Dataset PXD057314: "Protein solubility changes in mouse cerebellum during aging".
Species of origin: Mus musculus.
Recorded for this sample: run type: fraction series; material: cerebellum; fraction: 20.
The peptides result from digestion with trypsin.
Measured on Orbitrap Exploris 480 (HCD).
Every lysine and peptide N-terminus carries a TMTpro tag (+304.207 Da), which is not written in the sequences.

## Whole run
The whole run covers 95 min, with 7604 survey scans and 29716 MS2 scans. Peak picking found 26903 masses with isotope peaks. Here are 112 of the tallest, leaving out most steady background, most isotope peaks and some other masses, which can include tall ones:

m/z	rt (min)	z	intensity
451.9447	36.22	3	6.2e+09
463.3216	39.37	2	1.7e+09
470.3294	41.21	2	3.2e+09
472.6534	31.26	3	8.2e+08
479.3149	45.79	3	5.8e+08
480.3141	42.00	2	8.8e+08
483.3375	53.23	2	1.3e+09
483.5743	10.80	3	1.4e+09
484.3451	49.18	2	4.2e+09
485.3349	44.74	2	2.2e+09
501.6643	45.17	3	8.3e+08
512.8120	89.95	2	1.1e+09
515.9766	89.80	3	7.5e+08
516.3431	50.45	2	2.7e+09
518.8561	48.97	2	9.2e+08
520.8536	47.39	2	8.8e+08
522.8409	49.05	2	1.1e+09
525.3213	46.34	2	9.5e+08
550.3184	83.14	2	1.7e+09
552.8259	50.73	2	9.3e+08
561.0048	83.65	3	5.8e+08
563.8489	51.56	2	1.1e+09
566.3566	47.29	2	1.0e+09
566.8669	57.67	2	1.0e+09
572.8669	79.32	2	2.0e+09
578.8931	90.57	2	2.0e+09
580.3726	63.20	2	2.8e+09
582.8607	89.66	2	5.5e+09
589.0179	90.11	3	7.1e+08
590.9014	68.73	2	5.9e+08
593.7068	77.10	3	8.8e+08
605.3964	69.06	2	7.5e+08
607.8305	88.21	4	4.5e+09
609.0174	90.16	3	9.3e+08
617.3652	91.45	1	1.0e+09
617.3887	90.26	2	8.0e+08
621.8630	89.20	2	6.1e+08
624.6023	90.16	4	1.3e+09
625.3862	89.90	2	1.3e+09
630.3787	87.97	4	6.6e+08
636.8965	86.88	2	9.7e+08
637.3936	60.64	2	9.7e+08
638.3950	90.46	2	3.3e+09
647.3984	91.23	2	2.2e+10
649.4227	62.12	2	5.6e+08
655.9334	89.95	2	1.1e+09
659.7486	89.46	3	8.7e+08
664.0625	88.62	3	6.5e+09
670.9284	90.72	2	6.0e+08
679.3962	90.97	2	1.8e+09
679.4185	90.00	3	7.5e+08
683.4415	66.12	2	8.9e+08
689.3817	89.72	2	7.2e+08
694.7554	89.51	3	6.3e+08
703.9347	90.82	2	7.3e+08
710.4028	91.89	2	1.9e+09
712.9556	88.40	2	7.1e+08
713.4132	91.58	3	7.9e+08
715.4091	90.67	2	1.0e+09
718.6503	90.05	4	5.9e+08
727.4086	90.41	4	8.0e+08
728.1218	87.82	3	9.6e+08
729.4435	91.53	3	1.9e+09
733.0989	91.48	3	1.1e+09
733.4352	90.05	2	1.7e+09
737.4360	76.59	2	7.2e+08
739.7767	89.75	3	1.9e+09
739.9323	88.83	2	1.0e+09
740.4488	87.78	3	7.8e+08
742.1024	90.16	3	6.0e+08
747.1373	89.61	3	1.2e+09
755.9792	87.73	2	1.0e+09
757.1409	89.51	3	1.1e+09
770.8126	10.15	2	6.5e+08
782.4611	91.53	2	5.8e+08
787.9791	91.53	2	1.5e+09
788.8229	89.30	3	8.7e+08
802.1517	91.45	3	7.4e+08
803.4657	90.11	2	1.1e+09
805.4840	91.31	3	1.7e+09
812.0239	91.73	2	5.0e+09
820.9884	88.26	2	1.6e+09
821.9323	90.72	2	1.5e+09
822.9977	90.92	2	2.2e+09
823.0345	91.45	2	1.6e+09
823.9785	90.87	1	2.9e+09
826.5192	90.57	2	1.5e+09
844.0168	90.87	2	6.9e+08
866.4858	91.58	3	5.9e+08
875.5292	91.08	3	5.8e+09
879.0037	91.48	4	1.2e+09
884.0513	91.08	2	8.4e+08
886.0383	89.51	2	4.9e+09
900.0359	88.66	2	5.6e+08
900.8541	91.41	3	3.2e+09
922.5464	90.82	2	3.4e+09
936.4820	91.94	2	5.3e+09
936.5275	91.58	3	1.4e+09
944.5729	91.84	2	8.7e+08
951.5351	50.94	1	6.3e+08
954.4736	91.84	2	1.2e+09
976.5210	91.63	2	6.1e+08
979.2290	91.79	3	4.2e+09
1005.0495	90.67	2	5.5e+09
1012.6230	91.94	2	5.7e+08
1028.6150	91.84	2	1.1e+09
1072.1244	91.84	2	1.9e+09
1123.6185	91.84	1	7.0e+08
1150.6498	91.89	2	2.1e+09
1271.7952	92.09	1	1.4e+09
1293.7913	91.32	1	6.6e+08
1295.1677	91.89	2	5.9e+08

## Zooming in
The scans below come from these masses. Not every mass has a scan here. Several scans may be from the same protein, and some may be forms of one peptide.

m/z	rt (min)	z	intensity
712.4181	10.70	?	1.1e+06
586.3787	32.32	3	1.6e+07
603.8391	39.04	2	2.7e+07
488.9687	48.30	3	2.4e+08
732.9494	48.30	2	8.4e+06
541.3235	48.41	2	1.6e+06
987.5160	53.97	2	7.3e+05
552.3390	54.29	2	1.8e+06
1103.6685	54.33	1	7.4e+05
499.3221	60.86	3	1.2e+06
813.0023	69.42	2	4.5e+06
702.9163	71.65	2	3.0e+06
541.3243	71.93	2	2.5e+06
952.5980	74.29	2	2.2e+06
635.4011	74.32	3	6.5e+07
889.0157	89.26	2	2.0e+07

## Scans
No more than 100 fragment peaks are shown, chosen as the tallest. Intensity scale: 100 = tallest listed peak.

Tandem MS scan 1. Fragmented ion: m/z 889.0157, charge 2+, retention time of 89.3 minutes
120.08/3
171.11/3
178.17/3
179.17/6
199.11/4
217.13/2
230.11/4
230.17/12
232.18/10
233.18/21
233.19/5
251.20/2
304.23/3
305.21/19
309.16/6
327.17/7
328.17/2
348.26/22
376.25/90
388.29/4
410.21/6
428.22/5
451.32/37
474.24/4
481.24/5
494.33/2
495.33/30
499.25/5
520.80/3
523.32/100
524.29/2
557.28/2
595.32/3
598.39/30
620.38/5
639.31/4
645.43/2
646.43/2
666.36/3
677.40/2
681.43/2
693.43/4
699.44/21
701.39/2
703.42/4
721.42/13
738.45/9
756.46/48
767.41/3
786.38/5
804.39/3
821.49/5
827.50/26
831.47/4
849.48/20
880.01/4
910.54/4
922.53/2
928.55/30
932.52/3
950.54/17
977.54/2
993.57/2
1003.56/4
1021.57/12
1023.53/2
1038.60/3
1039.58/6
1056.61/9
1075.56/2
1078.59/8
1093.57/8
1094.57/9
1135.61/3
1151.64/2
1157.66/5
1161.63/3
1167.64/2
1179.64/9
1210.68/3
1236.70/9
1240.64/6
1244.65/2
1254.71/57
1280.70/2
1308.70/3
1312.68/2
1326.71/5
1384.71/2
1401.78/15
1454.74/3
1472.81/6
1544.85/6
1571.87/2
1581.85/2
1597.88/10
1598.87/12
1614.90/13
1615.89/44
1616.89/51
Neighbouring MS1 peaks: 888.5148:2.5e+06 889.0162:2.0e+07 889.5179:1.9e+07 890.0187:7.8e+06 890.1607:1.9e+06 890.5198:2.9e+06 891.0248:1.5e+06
Matched peaks:
| m/z | ion |
|---|---|
| 451.32 | y1 |
| 598.39 | y2 |
| 699.44 | y3 |
| 756.46 | y4 |
| 827.50 | y5 |
| 928.55 | y6 |
| 1056.61 | y7 |
| 1157.66 | y8 |
| 1254.71 | y9 |
| 1401.78 | y10 |
| 701.39 | y10²⁺ |
| 376.25 | b1 |
| 523.32 | b2 |
| 620.38 | b3 |
| 721.42 | b4 |
| 849.48 | b5 |
| 950.54 | b6 |
| 1021.57 | b7 |
| 1078.59 | b8 |
| 1179.64 | b9 |
| 1326.71 | b10 |
| 681.43 | y3-H2O |
| 738.45 | y4-H2O |
| 910.54 | y6-H2O |
| 1038.60 | y7-H2O |
| 1039.58 | y7-NH3 |
| 1236.70 | y9-H2O |
| 703.42 | b4-H2O |
| 831.47 | b5-H2O |
| 932.52 | b6-H2O |
| 1003.56 | b7-H2O |
| 1161.63 | b9-H2O |
| 1308.70 | b10-H2O |
| 348.26 | a1 |
| 495.33 | a2 |
| 693.43 | a4 |
| 821.49 | a5 |
| 922.53 | a6 |
| 993.57 | a7 |
| 1151.64 | a9 |
| 880.01 | p-H2O²⁺ |
| 171.11 | PT-CO internal |
| 199.11 | PT internal |
| 230.11 | TQ internal |
| 309.16 | PTQ-H2O internal |
| 327.17 | PTQ internal |
| 428.22 | PTQT internal |
| 474.24 | FPTQ internal |
| 499.25 | PTQTA internal |
| 120.08 | imm F |
| 305.21 | tag ion |
Top hit: AFPTQTAGTFK, probability 99%

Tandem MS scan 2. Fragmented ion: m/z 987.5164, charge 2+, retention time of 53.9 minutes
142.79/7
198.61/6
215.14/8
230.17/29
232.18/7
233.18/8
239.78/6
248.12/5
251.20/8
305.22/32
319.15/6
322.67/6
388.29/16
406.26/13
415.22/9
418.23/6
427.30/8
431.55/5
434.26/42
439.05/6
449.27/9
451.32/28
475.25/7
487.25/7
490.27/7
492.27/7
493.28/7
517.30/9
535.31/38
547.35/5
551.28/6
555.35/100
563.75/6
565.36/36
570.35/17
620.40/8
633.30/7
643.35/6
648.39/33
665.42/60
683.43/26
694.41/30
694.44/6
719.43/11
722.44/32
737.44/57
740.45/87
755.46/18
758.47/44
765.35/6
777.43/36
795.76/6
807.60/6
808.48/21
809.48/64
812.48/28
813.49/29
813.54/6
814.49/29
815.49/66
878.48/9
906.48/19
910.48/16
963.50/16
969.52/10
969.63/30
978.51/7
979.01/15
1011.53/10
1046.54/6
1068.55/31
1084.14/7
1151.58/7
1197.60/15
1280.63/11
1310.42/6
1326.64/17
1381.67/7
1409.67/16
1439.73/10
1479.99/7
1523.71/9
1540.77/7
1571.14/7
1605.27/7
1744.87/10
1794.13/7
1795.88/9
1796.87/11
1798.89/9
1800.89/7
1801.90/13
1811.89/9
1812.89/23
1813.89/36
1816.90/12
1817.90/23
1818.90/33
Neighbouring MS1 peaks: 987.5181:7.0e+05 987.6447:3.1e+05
Matched peaks:
| m/z | ion |
|---|---|
| 451.32 | y1 |
| 565.36 | y2 |
| 694.41 | y3 |
| 910.48 | y5 |
| 1011.53 | y6 |
| 1068.55 | y7 |
| 1197.60 | y8 |
| 1326.64 | y9 |
| 1439.73 | y10 |
| 1540.77 | y11 |
| 434.26 | b1 |
| 535.31 | b2 |
| 648.39 | b3 |
| 777.43 | b4 |
| 906.48 | b5 |
| 963.50 | b6 |
| 1151.58 | b8 |
| 1280.63 | b9 |
| 1409.67 | b10 |
| 1523.71 | b11 |
| 547.35 | y2-H2O |
| 517.30 | b2-H2O |
| 1046.54 | b7-H2O |
| 406.26 | a1 |
| 620.40 | a3 |
| 878.48 | a5 |
| 1381.67 | a10 |
| 978.51 | p-H2O²⁺ |
| 979.01 | p-NH3²⁺ |
| 305.22 | tag ion |
Top hit: ETLEEGTSEENK, probability 99%

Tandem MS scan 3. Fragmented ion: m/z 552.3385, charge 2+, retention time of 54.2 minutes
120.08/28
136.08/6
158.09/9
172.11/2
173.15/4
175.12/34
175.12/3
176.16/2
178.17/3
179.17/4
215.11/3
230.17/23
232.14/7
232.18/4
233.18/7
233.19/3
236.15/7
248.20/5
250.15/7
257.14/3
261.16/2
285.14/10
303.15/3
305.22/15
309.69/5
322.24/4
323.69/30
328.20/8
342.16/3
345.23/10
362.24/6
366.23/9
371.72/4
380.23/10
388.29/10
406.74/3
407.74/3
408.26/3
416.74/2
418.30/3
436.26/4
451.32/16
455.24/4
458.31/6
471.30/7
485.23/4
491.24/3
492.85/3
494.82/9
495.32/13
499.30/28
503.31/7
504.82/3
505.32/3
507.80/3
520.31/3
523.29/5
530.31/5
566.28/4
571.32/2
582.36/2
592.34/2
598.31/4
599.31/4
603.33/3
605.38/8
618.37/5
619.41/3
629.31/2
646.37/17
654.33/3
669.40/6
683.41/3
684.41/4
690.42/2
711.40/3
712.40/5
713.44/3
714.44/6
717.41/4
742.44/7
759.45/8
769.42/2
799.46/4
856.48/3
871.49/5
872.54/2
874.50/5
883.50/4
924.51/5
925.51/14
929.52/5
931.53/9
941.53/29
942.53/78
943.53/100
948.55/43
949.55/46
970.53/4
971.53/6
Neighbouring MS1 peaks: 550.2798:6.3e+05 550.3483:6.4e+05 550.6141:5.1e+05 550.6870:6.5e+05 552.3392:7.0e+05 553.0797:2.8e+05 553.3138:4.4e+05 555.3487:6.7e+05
Matched peaks:
| m/z | ion |
|---|---|
| 175.12 | y1 |
| 232.14 | y2 |
| 345.23 | y3 |
| 458.31 | y4 |
| 605.38 | y5 |
| 742.44 | y6 |
| 371.72 | y6²⁺ |
| 362.24 | b1 |
| 499.30 | b2 |
| 646.37 | b3 |
| 759.45 | b4 |
| 380.23 | b4²⁺ |
| 872.54 | b5 |
| 158.09 | y1-NH3 |
| 215.11 | y2-NH3 |
| 328.20 | y3-NH3 |
| 471.30 | a2 |
| 618.37 | a3 |
| 120.08 | imm F |
| 305.22 | tag ion |
Top hit: GHFLLGR, probability 99%

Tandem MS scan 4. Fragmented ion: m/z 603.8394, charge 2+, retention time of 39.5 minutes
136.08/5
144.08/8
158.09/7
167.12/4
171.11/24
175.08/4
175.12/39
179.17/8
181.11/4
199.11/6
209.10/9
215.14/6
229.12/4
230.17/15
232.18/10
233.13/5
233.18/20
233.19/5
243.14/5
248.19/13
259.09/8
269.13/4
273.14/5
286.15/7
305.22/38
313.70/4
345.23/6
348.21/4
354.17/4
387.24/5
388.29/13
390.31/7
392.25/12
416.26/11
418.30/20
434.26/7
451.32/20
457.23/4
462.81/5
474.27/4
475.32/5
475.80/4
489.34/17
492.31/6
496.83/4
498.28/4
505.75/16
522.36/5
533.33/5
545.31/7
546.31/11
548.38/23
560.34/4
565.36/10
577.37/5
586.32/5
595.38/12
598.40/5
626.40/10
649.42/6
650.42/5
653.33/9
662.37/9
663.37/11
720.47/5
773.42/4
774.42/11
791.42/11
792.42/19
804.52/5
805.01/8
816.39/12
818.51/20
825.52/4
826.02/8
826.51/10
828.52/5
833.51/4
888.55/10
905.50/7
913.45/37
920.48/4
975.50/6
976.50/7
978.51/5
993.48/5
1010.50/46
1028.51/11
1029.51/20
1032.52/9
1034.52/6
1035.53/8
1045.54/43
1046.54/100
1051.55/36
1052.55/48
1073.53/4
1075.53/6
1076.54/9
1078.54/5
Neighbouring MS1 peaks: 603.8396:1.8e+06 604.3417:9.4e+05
Matched peaks:
| m/z | ion |
|---|---|
| 175.12 | y1 |
| 416.26 | y3 |
| 545.31 | y4 |
| 773.42 | y6 |
| 434.26 | b1 |
| 533.33 | b2 |
| 662.37 | b3 |
| 791.42 | b4 |
| 158.09 | y1-NH3 |
| 286.15 | y2-NH3 |
| 305.22 | tag ion |
Top hit: EVEELQR, probability 85%

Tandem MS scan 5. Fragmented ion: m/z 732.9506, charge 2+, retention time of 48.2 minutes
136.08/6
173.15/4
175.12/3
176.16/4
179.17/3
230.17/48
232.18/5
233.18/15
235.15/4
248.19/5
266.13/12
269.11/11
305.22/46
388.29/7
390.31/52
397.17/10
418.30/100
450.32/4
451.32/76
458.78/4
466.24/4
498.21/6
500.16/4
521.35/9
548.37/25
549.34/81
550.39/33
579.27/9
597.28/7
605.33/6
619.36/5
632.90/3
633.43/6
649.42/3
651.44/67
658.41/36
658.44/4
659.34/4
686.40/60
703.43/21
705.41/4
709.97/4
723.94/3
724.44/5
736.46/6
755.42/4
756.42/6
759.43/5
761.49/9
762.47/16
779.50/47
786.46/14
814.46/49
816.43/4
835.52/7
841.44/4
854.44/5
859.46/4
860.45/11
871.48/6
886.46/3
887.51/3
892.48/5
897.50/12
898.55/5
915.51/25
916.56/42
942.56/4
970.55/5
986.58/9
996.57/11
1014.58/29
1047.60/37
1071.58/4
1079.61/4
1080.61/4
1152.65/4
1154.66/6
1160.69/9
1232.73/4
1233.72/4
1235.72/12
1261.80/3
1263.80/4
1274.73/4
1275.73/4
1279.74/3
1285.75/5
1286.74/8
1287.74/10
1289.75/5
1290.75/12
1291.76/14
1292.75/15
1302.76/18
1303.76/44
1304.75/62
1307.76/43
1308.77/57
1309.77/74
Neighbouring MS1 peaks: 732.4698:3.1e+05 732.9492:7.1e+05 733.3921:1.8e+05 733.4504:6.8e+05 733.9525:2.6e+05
Matched peaks:
| m/z | ion |
|---|---|
| 451.32 | y1 |
| 550.39 | y2 |
| 651.44 | y3 |
| 779.50 | y4 |
| 916.56 | y5 |
| 458.78 | y5²⁺ |
| 1047.60 | y6 |
| 418.30 | b1 |
| 549.34 | b2 |
| 686.40 | b3 |
| 814.46 | b4 |
| 915.51 | b5 |
| 1014.58 | b6 |
| 633.43 | y3-H2O |
| 761.49 | y4-H2O |
| 762.47 | y4-NH3 |
| 898.55 | y5-H2O |
| 897.50 | b5-H2O |
| 996.57 | b6-H2O |
| 390.31 | a1 |
| 521.35 | a2 |
| 658.41 | a3 |
| 786.46 | a4 |
| 887.51 | a5 |
| 986.58 | a6 |
| 723.94 | p-H2O²⁺ |
| 724.44 | p-NH3²⁺ |
| 266.13 | HQ internal |
| 269.11 | MH internal |
| 397.17 | MHQ internal |
| 466.24 | HQTV internal |
| 498.21 | MHQT internal |
| 305.22 | tag ion |
Top hit: IMHQTVK, probability 99%

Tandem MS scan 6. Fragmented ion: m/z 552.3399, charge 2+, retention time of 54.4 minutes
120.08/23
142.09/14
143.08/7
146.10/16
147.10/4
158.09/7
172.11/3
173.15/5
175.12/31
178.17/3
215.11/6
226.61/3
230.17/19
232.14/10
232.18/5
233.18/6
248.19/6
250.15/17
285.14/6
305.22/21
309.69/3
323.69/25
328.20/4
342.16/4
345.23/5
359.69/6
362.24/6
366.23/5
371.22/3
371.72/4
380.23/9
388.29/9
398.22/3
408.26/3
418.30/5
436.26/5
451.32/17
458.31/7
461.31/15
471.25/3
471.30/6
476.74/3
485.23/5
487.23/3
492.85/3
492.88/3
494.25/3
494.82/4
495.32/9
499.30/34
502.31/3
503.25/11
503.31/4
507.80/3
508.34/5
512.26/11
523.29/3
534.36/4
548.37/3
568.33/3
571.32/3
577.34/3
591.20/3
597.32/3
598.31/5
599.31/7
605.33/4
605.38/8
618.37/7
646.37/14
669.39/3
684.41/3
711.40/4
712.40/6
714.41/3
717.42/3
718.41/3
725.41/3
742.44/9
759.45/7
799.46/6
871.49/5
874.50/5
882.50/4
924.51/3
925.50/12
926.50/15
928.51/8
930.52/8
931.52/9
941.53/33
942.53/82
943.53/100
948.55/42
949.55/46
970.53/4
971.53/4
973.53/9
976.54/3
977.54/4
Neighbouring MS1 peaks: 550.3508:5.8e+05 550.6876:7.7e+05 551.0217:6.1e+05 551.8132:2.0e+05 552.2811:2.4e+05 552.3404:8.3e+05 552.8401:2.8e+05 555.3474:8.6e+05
Same precursor as scan 3 and at about the same time. Recurring here: scan 3's b4²⁺, y1, y2, y3, y4, y5, y6 and y6²⁺.
Matched peaks:
| m/z | ion |
|---|---|
| 175.12 | y1 |
| 232.14 | y2 |
| 345.23 | y3 |
| 458.31 | y4 |
| 605.38 | y5 |
| 742.44 | y6 |
| 371.72 | y6²⁺ |
| 362.24 | b1 |
| 499.30 | b2 |
| 646.37 | b3 |
| 759.45 | b4 |
| 380.23 | b4²⁺ |
| 158.09 | y1-NH3 |
| 215.11 | y2-NH3 |
| 328.20 | y3-NH3 |
| 725.41 | y6-NH3 |
| 371.22 | b4-H2O²⁺ |
| 471.30 | a2 |
| 618.37 | a3 |
| 398.22 | HFL internal |
| 120.08 | imm F |
| 305.22 | tag ion |
Top hit: GHFLLGR, probability 99%

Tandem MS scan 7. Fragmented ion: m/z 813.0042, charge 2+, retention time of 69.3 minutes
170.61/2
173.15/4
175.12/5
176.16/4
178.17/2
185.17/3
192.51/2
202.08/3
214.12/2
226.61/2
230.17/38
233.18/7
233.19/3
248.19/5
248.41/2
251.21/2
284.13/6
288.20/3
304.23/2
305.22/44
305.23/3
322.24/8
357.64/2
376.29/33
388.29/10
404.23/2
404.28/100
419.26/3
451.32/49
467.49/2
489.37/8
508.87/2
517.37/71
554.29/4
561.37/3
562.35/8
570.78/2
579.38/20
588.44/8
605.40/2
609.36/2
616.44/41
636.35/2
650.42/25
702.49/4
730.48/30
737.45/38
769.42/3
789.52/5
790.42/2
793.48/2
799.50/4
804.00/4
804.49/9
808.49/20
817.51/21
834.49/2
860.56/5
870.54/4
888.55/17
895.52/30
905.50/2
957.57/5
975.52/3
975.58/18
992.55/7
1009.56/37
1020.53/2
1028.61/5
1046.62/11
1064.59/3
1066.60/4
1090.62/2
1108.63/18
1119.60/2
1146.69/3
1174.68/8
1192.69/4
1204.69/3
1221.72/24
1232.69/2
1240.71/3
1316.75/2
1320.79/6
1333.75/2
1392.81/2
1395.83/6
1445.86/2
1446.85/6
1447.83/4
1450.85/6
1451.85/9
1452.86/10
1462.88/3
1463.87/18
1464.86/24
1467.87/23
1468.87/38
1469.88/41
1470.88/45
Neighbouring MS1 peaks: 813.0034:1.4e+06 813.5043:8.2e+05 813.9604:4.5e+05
Matched peaks:
| m/z | ion |
|---|---|
| 451.32 | y1 |
| 579.38 | y2 |
| 650.42 | y3 |
| 737.45 | y4 |
| 808.49 | y5 |
| 895.52 | y6 |
| 1009.56 | y7 |
| 1108.63 | y8 |
| 1221.72 | y9 |
| 404.28 | b1 |
| 517.37 | b2 |
| 616.44 | b3 |
| 730.48 | b4 |
| 817.51 | b5 |
| 888.55 | b6 |
| 975.58 | b7 |
| 1046.62 | b8 |
| 1174.68 | b9 |
| 561.37 | y2-H2O |
| 562.35 | y2-NH3 |
| 1090.62 | y8-H2O |
| 1204.69 | y9-NH3 |
| 799.50 | b5-H2O |
| 870.54 | b6-H2O |
| 957.57 | b7-H2O |
| 1028.61 | b8-H2O |
| 376.29 | a1 |
| 489.37 | a2 |
| 588.44 | a3 |
| 702.49 | a4 |
| 789.52 | a5 |
| 860.56 | a6 |
| 1146.69 | a9 |
| 804.00 | p-H2O²⁺ |
| 804.49 | p-NH3²⁺ |
| 202.08 | NS internal |
| 214.12 | VN internal |
| 305.22 | tag ion |
Top hit: VLVNSASAQK, probability 99%

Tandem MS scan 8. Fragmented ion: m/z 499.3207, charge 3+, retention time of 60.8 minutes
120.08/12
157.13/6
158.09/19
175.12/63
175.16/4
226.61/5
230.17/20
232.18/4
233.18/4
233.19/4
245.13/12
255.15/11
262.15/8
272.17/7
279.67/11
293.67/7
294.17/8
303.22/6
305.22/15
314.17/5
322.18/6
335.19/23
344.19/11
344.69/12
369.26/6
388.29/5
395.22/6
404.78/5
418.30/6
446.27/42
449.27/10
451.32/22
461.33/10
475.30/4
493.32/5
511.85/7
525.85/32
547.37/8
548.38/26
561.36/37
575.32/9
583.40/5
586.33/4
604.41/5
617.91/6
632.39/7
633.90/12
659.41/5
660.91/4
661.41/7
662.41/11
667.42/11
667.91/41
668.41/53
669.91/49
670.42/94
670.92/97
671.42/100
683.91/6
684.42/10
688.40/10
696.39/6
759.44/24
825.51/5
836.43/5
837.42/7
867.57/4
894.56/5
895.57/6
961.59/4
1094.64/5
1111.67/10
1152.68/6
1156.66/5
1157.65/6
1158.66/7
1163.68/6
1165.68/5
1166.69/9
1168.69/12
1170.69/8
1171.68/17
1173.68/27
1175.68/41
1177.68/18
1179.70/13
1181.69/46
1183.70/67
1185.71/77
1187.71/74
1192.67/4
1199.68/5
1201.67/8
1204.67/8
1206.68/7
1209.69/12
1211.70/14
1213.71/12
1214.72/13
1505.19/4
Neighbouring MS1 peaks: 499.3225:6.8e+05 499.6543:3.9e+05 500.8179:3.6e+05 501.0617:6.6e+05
Matched peaks:
| m/z | ion |
|---|---|
| 175.12 | y1 |
| 262.15 | y2 |
| 446.27 | y4 |
| 575.32 | y5 |
| 688.40 | y6 |
| 759.44 | y7 |
| 369.26 | b1²⁺ |
| 404.78 | b2²⁺ |
| 461.33 | b3²⁺ |
| 525.85 | b4²⁺ |
| 561.36 | b5²⁺ |
| 617.91 | b6²⁺ |
| 158.09 | y1-NH3 |
| 245.13 | y2-NH3 |
| 493.32 | p-H2O³⁺ |
| 305.22 | tag ion |
Top hit: KALEAISR, probability 99%

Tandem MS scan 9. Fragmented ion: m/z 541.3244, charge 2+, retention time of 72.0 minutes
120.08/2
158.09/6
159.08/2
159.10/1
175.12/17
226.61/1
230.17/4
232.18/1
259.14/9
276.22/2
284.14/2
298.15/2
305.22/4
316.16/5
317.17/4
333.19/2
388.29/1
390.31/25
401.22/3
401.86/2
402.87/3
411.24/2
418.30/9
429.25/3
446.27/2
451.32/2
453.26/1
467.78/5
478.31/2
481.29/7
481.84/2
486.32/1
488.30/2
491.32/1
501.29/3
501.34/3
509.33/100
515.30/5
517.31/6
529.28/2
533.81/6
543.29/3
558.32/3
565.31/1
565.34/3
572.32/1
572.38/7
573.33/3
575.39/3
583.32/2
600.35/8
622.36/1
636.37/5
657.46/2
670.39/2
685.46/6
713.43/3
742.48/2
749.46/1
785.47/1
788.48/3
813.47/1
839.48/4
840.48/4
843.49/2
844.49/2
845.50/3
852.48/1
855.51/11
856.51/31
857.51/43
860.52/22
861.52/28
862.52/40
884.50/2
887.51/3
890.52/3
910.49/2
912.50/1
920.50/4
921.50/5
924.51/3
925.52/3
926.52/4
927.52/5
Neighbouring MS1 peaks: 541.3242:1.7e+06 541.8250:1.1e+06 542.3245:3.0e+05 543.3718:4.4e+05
Matched peaks:
| m/z | ion |
|---|---|
| 175.12 | y1 |
| 333.19 | y3 |
| 446.27 | y4 |
| 517.31 | y5 |
| 418.30 | b1 |
| 565.34 | b2 |
| 636.37 | b3 |
| 749.46 | b4 |
| 158.09 | y1-NH3 |
| 259.14 | y2-NH3 |
| 316.16 | y3-NH3 |
| 429.25 | y4-NH3 |
| 600.35 | y6-CH4SO |
| 501.34 | b2-CH4SO |
| 572.38 | b3-CH4SO |
| 685.46 | b4-CH4SO |
| 742.48 | b5-CH4SO |
| 390.31 | a1 |
| 509.33 | p-CH4SO²⁺ |
| 305.22 | tag ion |
Top hit: IM(ox)AIGTR, probability 98%

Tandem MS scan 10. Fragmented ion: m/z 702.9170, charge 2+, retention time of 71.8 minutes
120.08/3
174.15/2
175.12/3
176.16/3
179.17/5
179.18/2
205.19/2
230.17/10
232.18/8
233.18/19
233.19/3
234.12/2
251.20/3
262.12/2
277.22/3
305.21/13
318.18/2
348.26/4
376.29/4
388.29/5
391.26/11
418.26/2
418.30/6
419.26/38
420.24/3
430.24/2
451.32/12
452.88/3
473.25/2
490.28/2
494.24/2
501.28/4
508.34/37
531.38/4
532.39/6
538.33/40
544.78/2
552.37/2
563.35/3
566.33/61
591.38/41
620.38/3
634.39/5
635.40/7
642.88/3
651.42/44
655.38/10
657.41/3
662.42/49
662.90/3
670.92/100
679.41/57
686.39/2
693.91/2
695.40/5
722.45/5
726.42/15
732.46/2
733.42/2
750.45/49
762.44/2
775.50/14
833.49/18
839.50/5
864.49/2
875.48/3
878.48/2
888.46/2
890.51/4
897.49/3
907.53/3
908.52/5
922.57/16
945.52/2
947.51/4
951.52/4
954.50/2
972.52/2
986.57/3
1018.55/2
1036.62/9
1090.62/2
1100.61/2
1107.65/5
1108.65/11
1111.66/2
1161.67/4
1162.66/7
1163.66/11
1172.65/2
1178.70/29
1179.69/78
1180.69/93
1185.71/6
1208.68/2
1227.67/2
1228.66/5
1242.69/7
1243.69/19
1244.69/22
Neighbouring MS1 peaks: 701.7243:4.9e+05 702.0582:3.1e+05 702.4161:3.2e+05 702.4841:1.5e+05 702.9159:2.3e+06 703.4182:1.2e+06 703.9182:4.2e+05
Matched peaks:
| m/z | ion |
|---|---|
| 451.32 | y1 |
| 508.34 | y2 |
| 655.38 | y3 |
| 726.42 | y4 |
| 839.50 | y5 |
| 986.57 | y6 |
| 419.26 | b1 |
| 566.33 | b2 |
| 679.41 | b3 |
| 750.45 | b4 |
| 897.49 | b5 |
| 954.50 | b6 |
| 591.38 | y3-CH4SO |
| 662.42 | y4-CH4SO |
| 775.50 | y5-CH4SO |
| 922.57 | y6-CH4SO |
| 733.42 | b4-NH3 |
| 833.49 | b5-CH4SO |
| 890.51 | b6-CH4SO |
| 391.26 | a1 |
| 538.33 | a2 |
| 651.42 | a3 |
| 722.45 | a4 |
| 670.92 | p-CH4SO²⁺ |
| 693.91 | p-H2O²⁺ |
| 120.08 | imm F |
| 305.21 | tag ion |
Top hit: NFIAM(ox)GK, probability 99%

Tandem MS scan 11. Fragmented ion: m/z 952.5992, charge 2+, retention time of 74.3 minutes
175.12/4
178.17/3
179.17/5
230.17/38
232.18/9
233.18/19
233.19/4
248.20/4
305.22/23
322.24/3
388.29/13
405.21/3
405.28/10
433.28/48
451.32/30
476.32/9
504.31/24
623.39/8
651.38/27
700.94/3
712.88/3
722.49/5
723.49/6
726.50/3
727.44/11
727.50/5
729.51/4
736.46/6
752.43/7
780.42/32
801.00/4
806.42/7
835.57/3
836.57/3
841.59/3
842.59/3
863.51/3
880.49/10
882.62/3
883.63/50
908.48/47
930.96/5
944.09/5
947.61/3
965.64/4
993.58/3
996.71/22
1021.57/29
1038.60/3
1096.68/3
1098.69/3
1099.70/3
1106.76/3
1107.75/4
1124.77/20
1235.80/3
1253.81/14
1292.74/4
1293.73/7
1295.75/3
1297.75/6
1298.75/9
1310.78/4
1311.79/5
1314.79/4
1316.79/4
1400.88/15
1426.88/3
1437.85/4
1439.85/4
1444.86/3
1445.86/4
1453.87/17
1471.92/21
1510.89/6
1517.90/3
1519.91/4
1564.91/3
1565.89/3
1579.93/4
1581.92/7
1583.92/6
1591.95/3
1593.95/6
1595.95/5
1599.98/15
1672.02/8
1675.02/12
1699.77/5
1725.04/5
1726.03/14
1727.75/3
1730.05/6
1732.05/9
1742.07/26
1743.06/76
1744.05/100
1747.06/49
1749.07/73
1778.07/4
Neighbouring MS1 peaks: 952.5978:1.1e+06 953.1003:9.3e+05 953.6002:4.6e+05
Matched peaks:
| m/z | ion |
|---|---|
| 451.32 | y1 |
| 883.63 | y2 |
| 996.71 | y3 |
| 1124.77 | y4 |
| 1253.81 | y5 |
| 1400.88 | y6 |
| 700.94 | y6²⁺ |
| 1471.92 | y7 |
| 736.46 | y7²⁺ |
| 433.28 | b1 |
| 504.31 | b2 |
| 651.38 | b3 |
| 780.42 | b4 |
| 908.48 | b5 |
| 1021.57 | b6 |
| 1453.87 | b7 |
| 727.44 | b7²⁺ |
| 1106.76 | y4-H2O |
| 1107.75 | y4-NH3 |
| 1235.80 | y5-H2O |
| 405.28 | a1 |
| 476.32 | a2 |
| 623.39 | a3 |
| 752.43 | a4 |
| 880.49 | a5 |
| 993.58 | a6 |
| 944.09 | p-NH3²⁺ |
| 305.22 | tag ion |
Top hit: QAFEQIKK, probability 99%

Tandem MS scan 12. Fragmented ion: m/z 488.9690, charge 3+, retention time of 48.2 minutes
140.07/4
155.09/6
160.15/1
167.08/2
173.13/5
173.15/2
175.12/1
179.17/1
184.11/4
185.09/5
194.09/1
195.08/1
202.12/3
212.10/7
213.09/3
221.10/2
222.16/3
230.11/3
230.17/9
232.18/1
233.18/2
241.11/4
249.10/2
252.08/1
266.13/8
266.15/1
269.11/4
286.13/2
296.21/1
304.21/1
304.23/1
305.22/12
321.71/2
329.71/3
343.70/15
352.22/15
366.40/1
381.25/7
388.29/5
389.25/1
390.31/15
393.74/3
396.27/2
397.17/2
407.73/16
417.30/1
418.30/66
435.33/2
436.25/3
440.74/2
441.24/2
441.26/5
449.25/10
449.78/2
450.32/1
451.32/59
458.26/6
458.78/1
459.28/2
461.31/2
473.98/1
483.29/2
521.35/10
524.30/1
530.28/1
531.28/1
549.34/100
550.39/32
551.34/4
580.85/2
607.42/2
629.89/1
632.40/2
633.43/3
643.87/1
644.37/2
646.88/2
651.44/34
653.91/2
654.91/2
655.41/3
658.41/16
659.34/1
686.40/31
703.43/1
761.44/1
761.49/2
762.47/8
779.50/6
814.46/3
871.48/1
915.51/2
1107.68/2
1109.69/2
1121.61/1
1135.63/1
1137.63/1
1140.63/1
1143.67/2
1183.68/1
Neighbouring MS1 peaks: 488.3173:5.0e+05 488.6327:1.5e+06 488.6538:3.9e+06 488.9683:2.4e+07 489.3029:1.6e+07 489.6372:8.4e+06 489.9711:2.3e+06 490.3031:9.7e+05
Same neutral mass as scan 5, in a different charge state and at about the same time. The peaks in common include that scan's b3, b4, b5, y1, y2, y3, y4 and y5²⁺.
Matched peaks:
| m/z | ion |
|---|---|
| 451.32 | y1 |
| 550.39 | y2 |
| 651.44 | y3 |
| 779.50 | y4 |
| 458.78 | y5²⁺ |
| 524.30 | y6²⁺ |
| 418.30 | b1 |
| 549.34 | b2 |
| 686.40 | b3 |
| 343.70 | b3²⁺ |
| 814.46 | b4 |
| 407.73 | b4²⁺ |
| 915.51 | b5 |
| 458.26 | b5²⁺ |
| 633.43 | y3-H2O |
| 761.49 | y4-H2O |
| 762.47 | y4-NH3 |
| 381.25 | y4-H2O²⁺ |
| 449.78 | y5-H2O²⁺ |
| 449.25 | b5-H2O²⁺ |
| 390.31 | a1 |
| 521.35 | a2 |
| 658.41 | a3 |
| 483.29 | p-NH3³⁺ |
| 202.12 | QT-CO internal |
| 212.10 | QT-H2O internal |
| 230.11 | QT internal |
| 241.11 | MH-CO internal |
| 266.13 | HQ internal |
| 269.11 | MH internal |
| 397.17 | MHQ internal |
| 305.22 | tag ion |
Top hit: IMHQTVK, probability 99%

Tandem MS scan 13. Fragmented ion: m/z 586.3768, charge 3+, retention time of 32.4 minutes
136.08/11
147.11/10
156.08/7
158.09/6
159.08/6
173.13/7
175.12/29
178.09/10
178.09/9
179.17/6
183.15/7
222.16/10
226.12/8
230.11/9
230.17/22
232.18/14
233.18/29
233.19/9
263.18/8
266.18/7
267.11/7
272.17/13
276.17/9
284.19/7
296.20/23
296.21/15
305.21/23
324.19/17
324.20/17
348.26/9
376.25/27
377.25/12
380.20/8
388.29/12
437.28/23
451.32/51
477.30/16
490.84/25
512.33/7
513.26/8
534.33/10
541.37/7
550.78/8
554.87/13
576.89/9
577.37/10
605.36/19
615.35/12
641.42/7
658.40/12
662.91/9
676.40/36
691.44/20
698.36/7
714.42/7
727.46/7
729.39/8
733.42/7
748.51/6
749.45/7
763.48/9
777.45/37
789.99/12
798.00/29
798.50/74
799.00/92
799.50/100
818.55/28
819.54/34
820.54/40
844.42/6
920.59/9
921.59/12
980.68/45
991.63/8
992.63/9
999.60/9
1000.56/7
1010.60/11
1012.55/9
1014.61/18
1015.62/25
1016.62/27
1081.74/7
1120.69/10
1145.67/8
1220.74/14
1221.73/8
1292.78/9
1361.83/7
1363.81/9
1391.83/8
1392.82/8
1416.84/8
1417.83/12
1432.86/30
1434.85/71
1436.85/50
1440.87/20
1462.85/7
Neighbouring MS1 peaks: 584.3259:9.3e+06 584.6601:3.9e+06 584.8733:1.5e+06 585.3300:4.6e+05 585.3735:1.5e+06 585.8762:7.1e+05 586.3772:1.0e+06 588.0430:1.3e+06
Matched peaks:
| m/z | ion |
|---|---|
| 451.32 | y1 |
| 980.68 | y3 |
| 490.84 | y3²⁺ |
| 1081.74 | y4 |
| 541.37 | y4²⁺ |
| 576.89 | y5²⁺ |
| 691.44 | y8²⁺ |
| 376.25 | b1 |
| 477.30 | b2 |
| 534.33 | b3 |
| 605.36 | b4 |
| 676.40 | b5 |
| 777.45 | b6 |
| 348.26 | a1 |
| 577.37 | a4 |
| 749.45 | a6 |
| 305.21 | tag ion |
Top hit: ATGAATPKK, probability 99%

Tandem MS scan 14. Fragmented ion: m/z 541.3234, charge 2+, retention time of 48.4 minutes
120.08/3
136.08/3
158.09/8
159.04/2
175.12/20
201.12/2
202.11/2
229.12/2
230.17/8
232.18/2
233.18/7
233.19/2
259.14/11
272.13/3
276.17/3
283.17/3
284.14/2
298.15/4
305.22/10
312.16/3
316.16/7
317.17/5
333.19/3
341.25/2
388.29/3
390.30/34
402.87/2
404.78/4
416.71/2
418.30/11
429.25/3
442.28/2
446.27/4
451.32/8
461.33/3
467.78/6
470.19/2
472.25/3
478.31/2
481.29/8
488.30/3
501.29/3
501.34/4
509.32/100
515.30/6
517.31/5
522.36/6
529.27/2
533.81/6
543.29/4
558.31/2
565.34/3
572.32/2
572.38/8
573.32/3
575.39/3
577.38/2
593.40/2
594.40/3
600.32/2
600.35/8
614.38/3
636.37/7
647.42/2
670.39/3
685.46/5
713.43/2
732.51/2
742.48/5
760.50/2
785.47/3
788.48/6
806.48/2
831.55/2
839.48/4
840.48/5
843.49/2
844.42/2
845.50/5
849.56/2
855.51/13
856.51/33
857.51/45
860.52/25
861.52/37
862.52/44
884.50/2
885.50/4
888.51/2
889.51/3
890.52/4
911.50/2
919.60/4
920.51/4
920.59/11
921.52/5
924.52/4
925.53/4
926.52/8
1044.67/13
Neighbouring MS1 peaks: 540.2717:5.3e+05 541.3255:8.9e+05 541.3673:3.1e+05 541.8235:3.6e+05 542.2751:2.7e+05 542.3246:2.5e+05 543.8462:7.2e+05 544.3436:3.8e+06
The same precursor as scan 9, but 24 min earlier. Shared peaks include scan 9's b1, b2, b3, y1, y3, y4 and y5.
Matched peaks:
| m/z | ion |
|---|---|
| 175.12 | y1 |
| 276.17 | y2 |
| 333.19 | y3 |
| 446.27 | y4 |
| 517.31 | y5 |
| 418.30 | b1 |
| 565.34 | b2 |
| 636.37 | b3 |
| 806.48 | b5 |
| 158.09 | y1-NH3 |
| 259.14 | y2-NH3 |
| 316.16 | y3-NH3 |
| 429.25 | y4-NH3 |
| 600.35 | y6-CH4SO |
| 501.34 | b2-CH4SO |
| 572.38 | b3-CH4SO |
| 685.46 | b4-CH4SO |
| 742.48 | b5-CH4SO |
| 889.51 | b6-H2O |
| 390.30 | a1 |
| 509.32 | p-CH4SO²⁺ |
| 305.22 | tag ion |
Top hit: IM(ox)AIGTR, probability 99%

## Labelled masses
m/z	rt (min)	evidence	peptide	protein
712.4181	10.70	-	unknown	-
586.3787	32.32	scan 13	ATGAATPKK	H1-3 (or a close relative)
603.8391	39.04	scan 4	EVEELQR	Rmdn3
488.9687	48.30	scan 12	IMHQTVK	Hk1
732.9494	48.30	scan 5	IMHQTVK	Hk1
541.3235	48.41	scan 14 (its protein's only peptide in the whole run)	IM(ox)AIGTR	Llgl1 (rests on one peptide)
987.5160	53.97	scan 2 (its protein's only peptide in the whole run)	ETLEEGTSEENK	Gtf3c3 (rests on one peptide)
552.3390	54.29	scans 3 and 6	GHFLLGR	Rmdn3
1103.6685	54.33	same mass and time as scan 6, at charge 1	GHFLLGR	Rmdn3
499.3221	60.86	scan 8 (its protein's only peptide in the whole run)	KALEAISR	Acsf2 (rests on one peptide)
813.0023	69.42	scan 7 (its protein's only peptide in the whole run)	VLVNSASAQK	Clasp2 (rests on one peptide)
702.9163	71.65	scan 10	NFIAM(ox)GK	Baiap2
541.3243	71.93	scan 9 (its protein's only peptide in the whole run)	IM(ox)AIGTR	Llgl1 (rests on one peptide)
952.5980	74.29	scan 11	QAFEQIKK	Smc1a
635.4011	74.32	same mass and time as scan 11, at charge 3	QAFEQIKK	Smc1a
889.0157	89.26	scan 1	AFPTQTAGTFK	Baiap2

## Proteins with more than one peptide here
- Scans 1 and 10: 2 peptides of BAR/IMD domain-containing adapter protein 2 (Baiap2, Q8BKX1). These scans cover residues 30-36 and 478-488 of its 535 residues.
- Scans 3, 4 and 6: 2 peptides of Regulator of microtubule dynamics protein 3 (Rmdn3, Q3UJU9). These scans cover residues 107-113 and 366-372 of its 470 residues.